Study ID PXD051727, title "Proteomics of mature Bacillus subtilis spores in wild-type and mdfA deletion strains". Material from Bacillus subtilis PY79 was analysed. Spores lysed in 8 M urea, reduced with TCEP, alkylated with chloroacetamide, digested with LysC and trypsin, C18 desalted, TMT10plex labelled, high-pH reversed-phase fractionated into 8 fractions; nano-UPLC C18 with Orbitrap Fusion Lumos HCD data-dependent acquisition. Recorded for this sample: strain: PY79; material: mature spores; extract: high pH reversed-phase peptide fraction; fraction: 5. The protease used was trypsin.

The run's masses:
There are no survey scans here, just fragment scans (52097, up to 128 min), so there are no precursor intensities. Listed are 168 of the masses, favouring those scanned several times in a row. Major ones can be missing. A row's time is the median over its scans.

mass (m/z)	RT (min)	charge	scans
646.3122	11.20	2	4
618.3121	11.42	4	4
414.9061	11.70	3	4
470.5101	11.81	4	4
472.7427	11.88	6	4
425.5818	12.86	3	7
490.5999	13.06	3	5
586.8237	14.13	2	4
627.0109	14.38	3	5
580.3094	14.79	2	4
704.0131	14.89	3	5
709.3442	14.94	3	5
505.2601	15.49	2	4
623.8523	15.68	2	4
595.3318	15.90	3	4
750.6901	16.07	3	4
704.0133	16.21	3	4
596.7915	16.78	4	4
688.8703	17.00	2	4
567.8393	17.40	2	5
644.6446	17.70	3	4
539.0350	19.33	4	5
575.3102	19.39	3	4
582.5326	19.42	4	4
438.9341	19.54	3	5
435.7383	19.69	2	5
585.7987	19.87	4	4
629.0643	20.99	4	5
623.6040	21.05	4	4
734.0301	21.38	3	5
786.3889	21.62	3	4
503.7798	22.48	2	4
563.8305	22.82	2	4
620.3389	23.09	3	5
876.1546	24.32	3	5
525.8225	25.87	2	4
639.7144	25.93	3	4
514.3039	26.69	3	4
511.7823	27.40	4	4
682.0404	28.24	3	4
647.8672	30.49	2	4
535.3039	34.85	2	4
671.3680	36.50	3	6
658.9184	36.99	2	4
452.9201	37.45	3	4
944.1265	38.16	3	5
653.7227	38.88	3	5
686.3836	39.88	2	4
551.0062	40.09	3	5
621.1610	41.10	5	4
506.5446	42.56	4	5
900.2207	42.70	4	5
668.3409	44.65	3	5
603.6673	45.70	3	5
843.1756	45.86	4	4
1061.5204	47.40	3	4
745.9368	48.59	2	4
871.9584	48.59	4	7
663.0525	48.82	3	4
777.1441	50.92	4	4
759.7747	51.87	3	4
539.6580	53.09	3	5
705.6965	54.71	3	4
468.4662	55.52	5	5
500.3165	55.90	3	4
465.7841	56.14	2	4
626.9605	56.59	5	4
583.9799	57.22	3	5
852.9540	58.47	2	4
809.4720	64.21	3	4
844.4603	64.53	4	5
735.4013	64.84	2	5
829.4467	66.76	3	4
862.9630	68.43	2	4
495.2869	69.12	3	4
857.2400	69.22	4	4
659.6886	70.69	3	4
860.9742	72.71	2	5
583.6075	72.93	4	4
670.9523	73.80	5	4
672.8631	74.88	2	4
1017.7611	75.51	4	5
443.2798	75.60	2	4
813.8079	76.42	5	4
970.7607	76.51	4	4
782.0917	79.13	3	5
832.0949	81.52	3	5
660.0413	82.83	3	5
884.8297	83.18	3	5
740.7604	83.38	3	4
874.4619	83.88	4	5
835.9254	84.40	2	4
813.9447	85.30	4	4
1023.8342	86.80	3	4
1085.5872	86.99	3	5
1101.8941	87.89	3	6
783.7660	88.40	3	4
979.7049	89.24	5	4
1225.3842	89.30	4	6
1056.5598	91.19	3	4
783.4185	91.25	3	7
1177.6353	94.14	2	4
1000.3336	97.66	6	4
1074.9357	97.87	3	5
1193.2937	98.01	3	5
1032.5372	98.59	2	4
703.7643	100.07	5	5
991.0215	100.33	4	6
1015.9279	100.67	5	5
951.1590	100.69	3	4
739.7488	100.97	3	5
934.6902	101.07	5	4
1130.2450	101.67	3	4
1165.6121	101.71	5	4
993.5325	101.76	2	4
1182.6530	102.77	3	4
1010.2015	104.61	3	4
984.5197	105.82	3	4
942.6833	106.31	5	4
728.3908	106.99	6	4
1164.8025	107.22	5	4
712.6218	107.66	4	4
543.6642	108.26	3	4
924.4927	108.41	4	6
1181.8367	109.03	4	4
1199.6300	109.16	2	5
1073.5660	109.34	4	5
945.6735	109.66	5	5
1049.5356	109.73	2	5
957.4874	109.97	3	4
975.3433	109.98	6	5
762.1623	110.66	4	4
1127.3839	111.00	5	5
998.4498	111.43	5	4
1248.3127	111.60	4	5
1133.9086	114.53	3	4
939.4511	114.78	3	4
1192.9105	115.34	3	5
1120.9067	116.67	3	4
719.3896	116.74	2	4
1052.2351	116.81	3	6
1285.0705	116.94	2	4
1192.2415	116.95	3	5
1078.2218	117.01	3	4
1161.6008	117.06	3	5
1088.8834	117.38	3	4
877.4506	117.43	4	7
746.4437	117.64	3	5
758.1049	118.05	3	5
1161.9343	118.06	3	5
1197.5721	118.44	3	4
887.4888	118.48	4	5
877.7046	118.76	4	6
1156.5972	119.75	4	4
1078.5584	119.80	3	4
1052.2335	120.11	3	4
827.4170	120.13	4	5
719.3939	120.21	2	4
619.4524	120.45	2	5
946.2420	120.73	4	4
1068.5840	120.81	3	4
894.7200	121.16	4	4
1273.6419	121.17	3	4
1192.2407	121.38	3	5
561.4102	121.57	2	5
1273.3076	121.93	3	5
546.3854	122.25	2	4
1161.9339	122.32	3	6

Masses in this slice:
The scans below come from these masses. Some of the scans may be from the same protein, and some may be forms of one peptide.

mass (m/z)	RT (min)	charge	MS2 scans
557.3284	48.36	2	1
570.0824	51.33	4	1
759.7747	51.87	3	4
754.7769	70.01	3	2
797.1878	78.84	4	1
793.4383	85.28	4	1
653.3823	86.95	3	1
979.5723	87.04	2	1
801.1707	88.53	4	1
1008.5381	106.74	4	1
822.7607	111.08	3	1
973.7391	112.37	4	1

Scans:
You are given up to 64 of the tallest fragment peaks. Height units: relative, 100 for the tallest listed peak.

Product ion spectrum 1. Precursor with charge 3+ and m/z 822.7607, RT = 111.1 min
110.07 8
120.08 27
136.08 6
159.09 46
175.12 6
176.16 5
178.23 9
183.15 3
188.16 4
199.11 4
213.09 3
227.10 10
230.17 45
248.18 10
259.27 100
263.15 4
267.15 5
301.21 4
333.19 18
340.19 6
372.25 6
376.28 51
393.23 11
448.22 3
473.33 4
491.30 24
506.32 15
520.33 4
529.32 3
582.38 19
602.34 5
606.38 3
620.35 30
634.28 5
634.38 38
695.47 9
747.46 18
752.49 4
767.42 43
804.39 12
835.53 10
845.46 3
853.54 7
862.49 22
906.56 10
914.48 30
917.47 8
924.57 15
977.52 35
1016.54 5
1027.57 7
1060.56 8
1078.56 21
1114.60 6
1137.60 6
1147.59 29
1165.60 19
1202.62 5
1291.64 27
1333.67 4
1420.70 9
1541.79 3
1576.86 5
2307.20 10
Call: (+229.16)-YLQLDDTSWSLFFEDK(+229.16) as its M+1 isotope
Confidence: 99%
Peak assignments:
- imm(F), 120.08
- imm(Y), 136.08
- imm(W), 159.09
- whole tag, 230.17
- y1, 376.28
- b1, 393.23
- y2, 491.30
- b2, 506.32
- y3-H2O, 602.34
- a3, 606.38
- y3, 620.35
- b3, 634.38
- b4, 747.46
- y4, 767.42
- b5-NH3, 845.46
- b5, 862.49
- y5, 914.48
- b6, 977.52
- y6, 1027.57
- b7-H2O, 1060.56
- b7, 1078.56
- y7, 1114.60
- a8, 1137.60
- b8-H2O, 1147.59
- b8, 1165.60
- b9-H2O, 1333.67
- b10-H2O, 1420.70

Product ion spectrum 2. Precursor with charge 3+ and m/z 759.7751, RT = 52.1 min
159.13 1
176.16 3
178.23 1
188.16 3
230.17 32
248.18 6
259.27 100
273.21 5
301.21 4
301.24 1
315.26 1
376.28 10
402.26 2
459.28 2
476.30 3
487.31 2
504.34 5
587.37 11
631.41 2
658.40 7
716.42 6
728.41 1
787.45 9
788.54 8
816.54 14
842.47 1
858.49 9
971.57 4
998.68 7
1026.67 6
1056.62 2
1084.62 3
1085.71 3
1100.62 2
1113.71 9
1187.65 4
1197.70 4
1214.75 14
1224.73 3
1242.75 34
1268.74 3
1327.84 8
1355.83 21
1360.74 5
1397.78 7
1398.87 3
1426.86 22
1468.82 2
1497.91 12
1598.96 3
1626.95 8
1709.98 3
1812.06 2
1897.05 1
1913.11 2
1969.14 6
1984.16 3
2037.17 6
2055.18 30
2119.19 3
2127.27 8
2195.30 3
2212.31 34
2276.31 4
Call: (+229.16)-ATGK(+229.16)PLSELAAEM(+15.99)QK(+229.16)
Confidence: 99%
Peak assignments:
- whole tag, 230.17
- a1, 273.21
- b1, 301.21
- y1, 376.28
- b2, 402.26
- b3, 459.28
- y2-NH3, 487.31
- y2, 504.34
- y3-CH4SO, 587.37
- y4-CH4SO, 716.42
- y5-CH4SO, 787.45
- a4, 788.54
- b4, 816.54
- y6-CH4SO, 858.49
- y7-CH4SO, 971.57
- a6, 998.68
- b6, 1026.67
- a7, 1085.71
- y8-CH4SO, 1100.62
- b7, 1113.71
- y9-CH4SO, 1187.65
- a8, 1214.75
- b8-H2O, 1224.73
- b8, 1242.75
- a9, 1327.84
- b9, 1355.83
- y11-CH4SO, 1397.78
- a10, 1398.87
- b10, 1426.86
- b11, 1497.91
- a12, 1598.96
- b12, 1626.95
- b13-CH4SO, 1709.98
- y13-CH4SO, 1812.06
- y14-CH4SO, 1913.11

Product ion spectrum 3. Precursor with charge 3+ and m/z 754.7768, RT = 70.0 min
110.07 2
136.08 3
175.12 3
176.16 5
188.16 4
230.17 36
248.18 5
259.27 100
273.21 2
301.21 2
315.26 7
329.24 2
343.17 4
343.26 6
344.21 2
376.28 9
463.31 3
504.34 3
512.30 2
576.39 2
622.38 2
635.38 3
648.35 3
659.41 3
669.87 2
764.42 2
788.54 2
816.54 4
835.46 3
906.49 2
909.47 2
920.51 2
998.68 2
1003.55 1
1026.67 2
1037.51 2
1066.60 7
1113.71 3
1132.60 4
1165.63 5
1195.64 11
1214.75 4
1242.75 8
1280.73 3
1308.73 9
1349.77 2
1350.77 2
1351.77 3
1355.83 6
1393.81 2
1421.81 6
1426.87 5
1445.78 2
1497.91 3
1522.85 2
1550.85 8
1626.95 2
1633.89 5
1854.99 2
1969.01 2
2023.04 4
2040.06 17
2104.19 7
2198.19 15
Call: (+229.16)-ATGK(+229.16)PLSELAAEMQK(+229.16) as its M+1 isotope
Confidence: 99%
Peak assignments:
- whole tag, 230.17
- a1, 273.21
- b1, 301.21
- y1, 376.28
- y2, 504.34
- y3, 635.38
- y4, 764.42
- a4, 788.54
- b4, 816.54
- y5, 835.46
- y6, 906.49
- a6, 998.68
- b6, 1026.67
- b7, 1113.71
- a8, 1214.75
- b8, 1242.75
- b9, 1355.83
- b10, 1426.87
- y11, 1445.78
- b11, 1497.91
- b12, 1626.95

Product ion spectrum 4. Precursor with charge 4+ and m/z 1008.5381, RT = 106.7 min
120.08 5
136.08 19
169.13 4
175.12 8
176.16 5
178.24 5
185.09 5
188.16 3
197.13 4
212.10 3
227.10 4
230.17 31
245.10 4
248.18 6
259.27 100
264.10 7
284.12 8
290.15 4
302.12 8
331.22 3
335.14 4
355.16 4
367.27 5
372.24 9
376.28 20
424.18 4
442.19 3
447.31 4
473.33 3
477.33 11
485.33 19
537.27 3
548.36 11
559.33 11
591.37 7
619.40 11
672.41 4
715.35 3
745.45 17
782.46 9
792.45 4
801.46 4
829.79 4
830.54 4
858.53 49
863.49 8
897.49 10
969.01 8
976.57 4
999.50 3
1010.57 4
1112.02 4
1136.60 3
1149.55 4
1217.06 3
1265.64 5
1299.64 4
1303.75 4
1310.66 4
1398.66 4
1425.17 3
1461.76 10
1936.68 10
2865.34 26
Call: (+229.16)-AALPYLPEGASIITTTSVEGYNPSPM(+15.99)LLDYAATK(+229.16) as its M+2 isotope
Confidence: 85%
Peak assignments:
- imm(Y), 136.08
- whole tag, 230.17
- internal PEG, 284.12
- internal GYN, 335.14
- internal PEGA, 355.16
- b2, 372.24
- y1, 376.28
- internal PEGAS, 442.19
- y2, 477.33
- b3, 485.33
- y3, 548.36
- y4, 619.40
- b5, 745.45
- y5, 782.46
- a6, 830.54
- b6, 858.53
- y6, 897.49
- y7, 1010.57
- y10-CH4SO, 1303.75

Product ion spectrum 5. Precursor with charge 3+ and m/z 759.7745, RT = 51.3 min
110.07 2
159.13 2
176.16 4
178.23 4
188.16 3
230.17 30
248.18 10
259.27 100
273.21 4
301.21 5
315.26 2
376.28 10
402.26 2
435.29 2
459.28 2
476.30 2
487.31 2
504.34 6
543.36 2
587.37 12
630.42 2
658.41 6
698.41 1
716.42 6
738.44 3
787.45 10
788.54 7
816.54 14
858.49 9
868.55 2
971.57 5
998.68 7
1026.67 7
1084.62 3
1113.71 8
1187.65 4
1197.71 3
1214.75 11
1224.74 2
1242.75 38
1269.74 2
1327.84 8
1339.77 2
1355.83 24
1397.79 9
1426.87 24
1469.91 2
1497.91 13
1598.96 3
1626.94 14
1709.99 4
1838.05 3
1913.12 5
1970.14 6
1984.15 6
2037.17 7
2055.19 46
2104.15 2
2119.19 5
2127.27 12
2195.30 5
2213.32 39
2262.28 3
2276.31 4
The same precursor as scan 2. The peaks in common include scan 2's b7, b8, b9, b10, b11, b12, y1 and y2.
Call: (+229.16)-ATGK(+229.16)PLSELAAEM(+15.99)QK(+229.16)
Confidence: 99%
Peak assignments:
- whole tag, 230.17
- a1, 273.21
- b1, 301.21
- y1, 376.28
- b2, 402.26
- b3, 459.28
- y2-NH3, 487.31
- y2, 504.34
- y3-CH4SO, 587.37
- y4-CH4SO, 716.42
- p-CH4SO+++, 738.44
- y5-CH4SO, 787.45
- a4, 788.54
- b4, 816.54
- y6-CH4SO, 858.49
- y7-CH4SO, 971.57
- a6, 998.68
- b6, 1026.67
- b7, 1113.71
- y9-CH4SO, 1187.65
- a8, 1214.75
- b8-H2O, 1224.74
- b8, 1242.75
- a9, 1327.84
- b9, 1355.83
- y11-CH4SO, 1397.79
- b10, 1426.87
- a11, 1469.91
- b11, 1497.91
- a12, 1598.96
- b12, 1626.94
- b13-CH4SO, 1709.99
- b14-CH4SO, 1838.05
- y14-CH4SO, 1913.12

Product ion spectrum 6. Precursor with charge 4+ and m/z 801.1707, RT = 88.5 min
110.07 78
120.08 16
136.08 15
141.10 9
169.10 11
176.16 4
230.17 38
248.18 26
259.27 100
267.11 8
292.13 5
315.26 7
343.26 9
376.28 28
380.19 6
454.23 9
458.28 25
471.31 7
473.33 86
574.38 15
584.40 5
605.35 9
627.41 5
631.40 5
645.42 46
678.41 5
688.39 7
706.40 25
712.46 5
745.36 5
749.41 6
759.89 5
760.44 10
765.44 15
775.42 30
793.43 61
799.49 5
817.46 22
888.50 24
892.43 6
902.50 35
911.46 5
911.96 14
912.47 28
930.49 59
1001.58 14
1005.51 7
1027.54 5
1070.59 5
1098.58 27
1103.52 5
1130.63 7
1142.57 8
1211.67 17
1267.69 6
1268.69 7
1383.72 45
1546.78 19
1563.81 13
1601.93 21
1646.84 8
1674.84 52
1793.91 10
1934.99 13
Call: (+229.16)-LDFTSHPALGDYQFLHEIAGN(+0.98)ATPK(+229.16)
Confidence: 99%
Peak assignments:
- imm(H), 110.07
- imm(F), 120.08
- imm(Y), 136.08
- internal PA-CO, 141.10
- internal PA, 169.10
- whole tag, 230.17
- internal HE, 267.11
- internal YQ, 292.13
- a1, 315.26
- b1, 343.26
- y1, 376.28
- internal LHE, 380.19
- internal PALGD, 454.23
- b2, 458.28
- y2, 473.33
- y3, 574.38
- b3, 605.35
- y4-H2O, 627.41
- y4, 645.42
- a4, 678.41
- b4-H2O, 688.39
- b4, 706.40
- y5, 760.44
- a5, 765.44
- b5-H2O, 775.42
- b5, 793.43
- y6, 817.46
- y7, 888.50
- a6, 902.50
- b14++, 911.46
- b6, 930.49
- y8, 1001.58
- b7, 1027.54
- a8, 1070.59
- b8, 1098.58
- y9, 1130.63
- b9, 1211.67
- y10, 1267.69
- b10, 1268.69
- b11, 1383.72
- b12, 1546.78
- a13, 1646.84
- b13, 1674.84
- b15, 1934.99

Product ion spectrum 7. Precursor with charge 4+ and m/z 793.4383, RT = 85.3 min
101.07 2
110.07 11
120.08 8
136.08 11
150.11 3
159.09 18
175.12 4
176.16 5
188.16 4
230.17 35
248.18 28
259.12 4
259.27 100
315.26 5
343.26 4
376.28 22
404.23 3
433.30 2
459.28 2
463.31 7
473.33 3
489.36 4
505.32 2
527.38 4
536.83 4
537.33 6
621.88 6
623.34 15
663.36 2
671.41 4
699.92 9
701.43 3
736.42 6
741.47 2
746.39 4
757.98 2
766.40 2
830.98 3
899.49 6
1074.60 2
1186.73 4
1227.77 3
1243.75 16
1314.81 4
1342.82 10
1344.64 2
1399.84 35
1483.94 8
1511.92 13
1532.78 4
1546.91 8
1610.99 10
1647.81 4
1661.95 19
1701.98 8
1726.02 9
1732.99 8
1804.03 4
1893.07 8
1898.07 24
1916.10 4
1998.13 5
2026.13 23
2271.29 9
Call: (+229.16)-LIAVDEK(+229.16)GNIVDGDQIMYIC(+57.02)SK(+229.16) as its M+2 isotope
Confidence: 98%
Peak assignments:
- imm(Q), 101.07
- imm(Y), 136.08
- whole tag, 230.17
- a1, 315.26
- b1, 343.26
- y1, 376.28
- y2, 463.31
- b3, 527.38
- y3, 623.34
- b9++, 699.92
- y4, 736.42
- b5, 741.47
- y5, 899.49
- b7, 1227.77
- a10, 1483.94
- b10, 1511.92
- b11, 1610.99
- b12, 1726.02
- b14, 1898.07
- a15, 1998.13
- b15, 2026.13

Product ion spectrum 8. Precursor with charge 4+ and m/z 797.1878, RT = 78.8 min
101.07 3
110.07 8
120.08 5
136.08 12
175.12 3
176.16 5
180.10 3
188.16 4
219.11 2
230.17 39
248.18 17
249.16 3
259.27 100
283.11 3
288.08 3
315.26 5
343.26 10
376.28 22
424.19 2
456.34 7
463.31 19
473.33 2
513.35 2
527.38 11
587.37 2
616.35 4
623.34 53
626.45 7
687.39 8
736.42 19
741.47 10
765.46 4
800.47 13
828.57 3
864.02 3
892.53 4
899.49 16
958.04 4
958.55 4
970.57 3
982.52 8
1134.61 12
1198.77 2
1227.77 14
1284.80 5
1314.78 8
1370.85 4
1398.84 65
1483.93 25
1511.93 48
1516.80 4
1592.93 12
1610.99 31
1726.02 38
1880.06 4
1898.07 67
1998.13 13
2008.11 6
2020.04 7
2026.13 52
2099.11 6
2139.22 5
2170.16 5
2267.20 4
Call: (+229.16)-LIAVDEK(+229.16)GNIVDGDQIM(+15.99)YIC(+57.02)SK(+229.16) as its M+1 isotope
Confidence: 99%
Peak assignments:
- imm(Q), 101.07
- imm(Y), 136.08
- whole tag, 230.17
- internal DGD, 288.08
- a1, 315.26
- b1, 343.26
- y1, 376.28
- internal IM(+15.99)Y, 424.19
- b2, 456.34
- y2, 463.31
- b3, 527.38
- y3, 623.34
- b4, 626.45
- y4, 736.42
- b5, 741.47
- y5, 899.49
- y6-CH4SO, 982.52
- b7, 1227.77
- b8, 1284.80
- a9, 1370.85
- b9, 1398.84
- a10, 1483.93
- b10, 1511.93
- b11, 1610.99
- b12, 1726.02
- b14-H2O, 1880.06
- b14, 1898.07
- a15, 1998.13
- b15-H2O, 2008.11
- b15, 2026.13
- b16, 2139.22

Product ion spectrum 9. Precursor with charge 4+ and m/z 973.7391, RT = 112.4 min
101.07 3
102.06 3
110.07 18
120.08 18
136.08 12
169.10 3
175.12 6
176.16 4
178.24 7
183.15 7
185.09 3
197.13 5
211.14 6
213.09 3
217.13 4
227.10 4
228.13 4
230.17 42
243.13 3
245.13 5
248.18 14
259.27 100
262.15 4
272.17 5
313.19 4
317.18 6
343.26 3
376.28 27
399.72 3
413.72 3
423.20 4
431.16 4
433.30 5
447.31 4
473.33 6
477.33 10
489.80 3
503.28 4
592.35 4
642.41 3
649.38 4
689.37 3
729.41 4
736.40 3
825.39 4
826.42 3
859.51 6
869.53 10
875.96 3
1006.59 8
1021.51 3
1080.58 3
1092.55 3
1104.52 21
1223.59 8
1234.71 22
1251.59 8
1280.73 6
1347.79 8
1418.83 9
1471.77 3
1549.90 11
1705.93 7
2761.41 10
Call: (+229.16)-SWWHYDFLEGLDGVEPFIPAEGIQFHN(+0.98)TK(+229.16)
Confidence: 90%
Peak assignments:
- imm(Q), 101.07
- imm(E), 102.06
- imm(H), 110.07
- imm(F), 120.08
- imm(Y), 136.08
- whole tag, 230.17
- y1, 376.28
- b4++, 413.72
- y2, 477.33
- b2, 503.28
- y3, 592.35
- b3, 689.37
- y4, 729.41
- y11++, 736.40
- b4, 826.42
- b6, 1104.52
- a7, 1223.59
- b7, 1251.59
- y11, 1471.77

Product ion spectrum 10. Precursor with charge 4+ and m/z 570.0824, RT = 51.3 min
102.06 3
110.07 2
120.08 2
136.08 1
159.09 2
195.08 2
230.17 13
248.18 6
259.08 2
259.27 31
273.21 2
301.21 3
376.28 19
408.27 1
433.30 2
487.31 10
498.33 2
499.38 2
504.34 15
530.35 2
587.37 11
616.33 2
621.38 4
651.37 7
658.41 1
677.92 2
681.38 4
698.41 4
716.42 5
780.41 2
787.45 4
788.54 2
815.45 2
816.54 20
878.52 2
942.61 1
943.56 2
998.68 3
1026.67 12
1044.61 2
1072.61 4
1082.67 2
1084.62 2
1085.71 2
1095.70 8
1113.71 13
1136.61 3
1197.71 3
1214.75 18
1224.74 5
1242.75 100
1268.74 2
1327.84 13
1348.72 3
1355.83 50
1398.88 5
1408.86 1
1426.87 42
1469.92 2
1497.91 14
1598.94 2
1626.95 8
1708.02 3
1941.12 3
The same neutral mass as scan 5, in a different charge state and at about the same time. Shared peaks include that scan's b7, b8, b9, b10, b11, b12, y1 and y2.
Call: (+229.16)-ATGK(+229.16)PLSELAAEM(+15.99)QK(+229.16)
Confidence: 99%
Peak assignments:
- imm(E), 102.06
- whole tag, 230.17
- a1, 273.21
- b1, 301.21
- y1, 376.28
- y2-NH3, 487.31
- y2, 504.34
- y3-CH4SO, 587.37
- y3, 651.37
- y4-CH4SO, 716.42
- y4, 780.41
- y5-CH4SO, 787.45
- a4, 788.54
- b4, 816.54
- a6, 998.68
- b6, 1026.67
- a7, 1085.71
- b7-H2O, 1095.70
- b7, 1113.71
- a8, 1214.75
- b8-H2O, 1224.74
- b8, 1242.75
- a9, 1327.84
- b9, 1355.83
- a10, 1398.88
- b10-H2O, 1408.86
- b10, 1426.87
- a11, 1469.92
- b11, 1497.91
- b12, 1626.95

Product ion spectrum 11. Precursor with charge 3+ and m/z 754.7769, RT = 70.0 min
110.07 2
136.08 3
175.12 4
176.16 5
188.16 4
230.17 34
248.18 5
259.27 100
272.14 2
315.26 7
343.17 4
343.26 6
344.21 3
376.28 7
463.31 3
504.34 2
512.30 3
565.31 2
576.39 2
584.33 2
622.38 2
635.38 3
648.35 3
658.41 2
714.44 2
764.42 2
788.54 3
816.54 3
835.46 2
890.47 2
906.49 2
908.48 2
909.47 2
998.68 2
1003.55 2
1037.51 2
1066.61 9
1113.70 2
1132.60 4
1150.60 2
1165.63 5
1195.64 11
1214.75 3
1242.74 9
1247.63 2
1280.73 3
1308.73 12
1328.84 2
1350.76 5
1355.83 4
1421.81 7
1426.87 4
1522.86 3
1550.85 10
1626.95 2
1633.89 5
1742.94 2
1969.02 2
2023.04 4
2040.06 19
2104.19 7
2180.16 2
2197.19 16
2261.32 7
Call: (+229.16)-ATGK(+229.16)PLSELAAEMQK(+229.16) as its M+1 isotope
Confidence: 90%
Peak assignments:
- whole tag, 230.17
- y1, 376.28
- y2, 504.34
- y3, 635.38
- y4, 764.42
- a4, 788.54
- b4, 816.54
- y5, 835.46
- y6, 906.49
- b7, 1113.70
- a8, 1214.75
- b8, 1242.74
- b9, 1355.83
- b10, 1426.87
- b12, 1626.95
- p, 2261.32

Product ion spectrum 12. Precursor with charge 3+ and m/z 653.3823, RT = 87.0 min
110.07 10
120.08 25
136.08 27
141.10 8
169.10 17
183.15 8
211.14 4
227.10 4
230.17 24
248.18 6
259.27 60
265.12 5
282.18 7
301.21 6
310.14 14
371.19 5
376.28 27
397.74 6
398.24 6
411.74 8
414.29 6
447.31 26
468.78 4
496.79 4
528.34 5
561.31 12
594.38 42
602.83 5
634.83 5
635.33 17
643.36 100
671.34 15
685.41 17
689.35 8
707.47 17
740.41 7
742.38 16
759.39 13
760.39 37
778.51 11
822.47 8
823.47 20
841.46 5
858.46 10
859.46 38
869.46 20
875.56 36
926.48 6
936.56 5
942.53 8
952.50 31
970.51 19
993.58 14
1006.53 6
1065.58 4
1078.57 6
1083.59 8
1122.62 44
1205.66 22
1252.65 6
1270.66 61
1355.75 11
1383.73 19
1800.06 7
Call: (+229.16)-ALGGDPETLPAIFAK(+229.16)
Confidence: 99%
Peak assignments:
- imm(F), 120.08
- whole tag, 230.17
- internal LPA, 282.18
- b1, 301.21
- y1, 376.28
- b2, 414.29
- y2, 447.31
- b4, 528.34
- y3, 594.38
- b5, 643.36
- y4, 707.47
- b6, 740.41
- y5, 778.51
- a7, 841.46
- b7, 869.46
- y6, 875.56
- b8-H2O, 952.50
- b8, 970.51
- b9-H2O, 1065.58
- b9, 1083.59

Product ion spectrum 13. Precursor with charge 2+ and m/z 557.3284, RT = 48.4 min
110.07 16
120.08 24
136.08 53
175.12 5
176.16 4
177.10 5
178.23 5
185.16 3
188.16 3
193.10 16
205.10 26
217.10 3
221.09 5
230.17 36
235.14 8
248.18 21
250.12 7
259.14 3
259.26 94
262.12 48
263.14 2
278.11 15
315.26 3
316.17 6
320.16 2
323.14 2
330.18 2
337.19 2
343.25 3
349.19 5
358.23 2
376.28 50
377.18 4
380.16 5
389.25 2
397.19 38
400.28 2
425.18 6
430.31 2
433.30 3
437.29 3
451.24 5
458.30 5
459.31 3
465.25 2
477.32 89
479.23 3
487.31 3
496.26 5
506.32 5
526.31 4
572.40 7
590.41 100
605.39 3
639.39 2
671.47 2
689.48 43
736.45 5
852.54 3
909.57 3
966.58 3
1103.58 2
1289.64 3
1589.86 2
Call: FGGYVLTK(+229.16)
Confidence: 99%
Peak assignments:
- imm(F), 120.08
- imm(Y), 136.08
- a2, 177.10
- internal GY-CO, 193.10
- b2, 205.10
- internal GY, 221.09
- whole tag, 230.17
- internal YV-CO, 235.14
- b3, 262.12
- internal YV, 263.14
- internal GGY, 278.11
- internal GYV, 320.16
- y1, 376.28
- internal GGYV, 377.18
- a4, 397.19
- b4, 425.18
- y2-H2O, 459.31
- y2, 477.32
- y3-H2O, 572.40
- y3, 590.41
- y4-H2O, 671.47
- y4, 689.48
- y5, 852.54
- y6, 909.57
- y7, 966.58

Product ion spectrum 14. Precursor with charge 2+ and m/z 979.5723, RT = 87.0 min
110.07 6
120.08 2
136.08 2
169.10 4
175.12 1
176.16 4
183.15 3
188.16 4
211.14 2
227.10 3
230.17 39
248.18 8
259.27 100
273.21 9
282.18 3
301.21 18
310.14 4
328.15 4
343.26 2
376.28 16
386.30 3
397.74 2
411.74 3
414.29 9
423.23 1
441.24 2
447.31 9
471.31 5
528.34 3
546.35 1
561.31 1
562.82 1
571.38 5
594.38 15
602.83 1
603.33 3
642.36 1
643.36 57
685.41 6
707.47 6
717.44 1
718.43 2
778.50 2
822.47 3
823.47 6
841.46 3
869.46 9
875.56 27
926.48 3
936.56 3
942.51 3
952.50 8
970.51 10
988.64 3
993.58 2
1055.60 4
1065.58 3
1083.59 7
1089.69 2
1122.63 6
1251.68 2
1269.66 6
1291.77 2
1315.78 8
The same neutral mass as scan 12, at another charge and at about the same time. Recurring here: scan 12's b8, b9, y1, y2, y3, y4, y5 and y6.
Call: (+229.16)-ALGGDPETLPAIFAK(+229.16)
Confidence: 99%
Peak assignments:
- imm(F), 120.08
- internal PA, 169.10
- internal LP-CO, 183.15
- internal LP, 211.14
- internal PE, 227.10
- whole tag, 230.17
- a1, 273.21
- internal LPA, 282.18
- b1, 301.21
- internal PET-H2O, 310.14
- internal PET, 328.15
- y1, 376.28
- a2, 386.30
- b2, 414.29
- internal PETL, 441.24
- y2, 447.31
- b3, 471.31
- b4, 528.34
- y3, 594.38
- b5, 643.36
- y4, 707.47
- y5, 778.50
- a7, 841.46
- b7, 869.46
- y6, 875.56
- a8, 942.51
- b8-H2O, 952.50
- b8, 970.51
- y7, 988.64
- a9, 1055.60
- b9-H2O, 1065.58
- b9, 1083.59
- y8, 1089.69
- b11, 1251.68
- y10, 1315.78

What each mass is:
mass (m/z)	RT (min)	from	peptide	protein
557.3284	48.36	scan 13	FGGYVLTK(+229.16)	glmM
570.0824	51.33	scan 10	(+229.16)-ATGK(+229.16)PLSELAAEM(+15.99)QK(+229.16)	glmM
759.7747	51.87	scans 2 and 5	(+229.16)-ATGK(+229.16)PLSELAAEM(+15.99)QK(+229.16)	glmM
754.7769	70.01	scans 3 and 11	(+229.16)-ATGK(+229.16)PLSELAAEMQK(+229.16) as its M+1 isotope	glmM
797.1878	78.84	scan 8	(+229.16)-LIAVDEK(+229.16)GNIVDGDQIM(+15.99)YIC(+57.02)SK(+229.16) as its M+1 isotope	glmM
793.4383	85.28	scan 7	(+229.16)-LIAVDEK(+229.16)GNIVDGDQIMYIC(+57.02)SK(+229.16) as its M+2 isotope	glmM
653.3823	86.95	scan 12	(+229.16)-ALGGDPETLPAIFAK(+229.16)	yxjH
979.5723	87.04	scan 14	(+229.16)-ALGGDPETLPAIFAK(+229.16)	yxjH
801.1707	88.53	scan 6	(+229.16)-LDFTSHPALGDYQFLHEIAGN(+0.98)ATPK(+229.16)	yxjH
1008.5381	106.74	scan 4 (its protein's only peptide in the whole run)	(+229.16)-AALPYLPEGASIITTTSVEGYNPSPM(+15.99)LLDYAATK(+229.16) as its M+2 isotope	yhxD (rests on one peptide)
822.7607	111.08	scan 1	(+229.16)-YLQLDDTSWSLFFEDK(+229.16) as its M+1 isotope	yxjH
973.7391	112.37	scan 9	(+229.16)-SWWHYDFLEGLDGVEPFIPAEGIQFHN(+0.98)TK(+229.16)	yxjH

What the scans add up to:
- Scans 1, 6, 9, 12 and 14: 4 peptides of Uncharacterized protein YxjH (yxjH, P42319). These scans cover residues 82-110, 122-146, 194-209 and 216-230 of its 377 residues.
- Scans 2, 3, 5, 7, 8, 10, 11 and 13: 3 peptides of Phosphoglucosamine mutase (glmM, O34824). These scans cover residues 29-36, 246-267 and 354-368 of its 448 residues.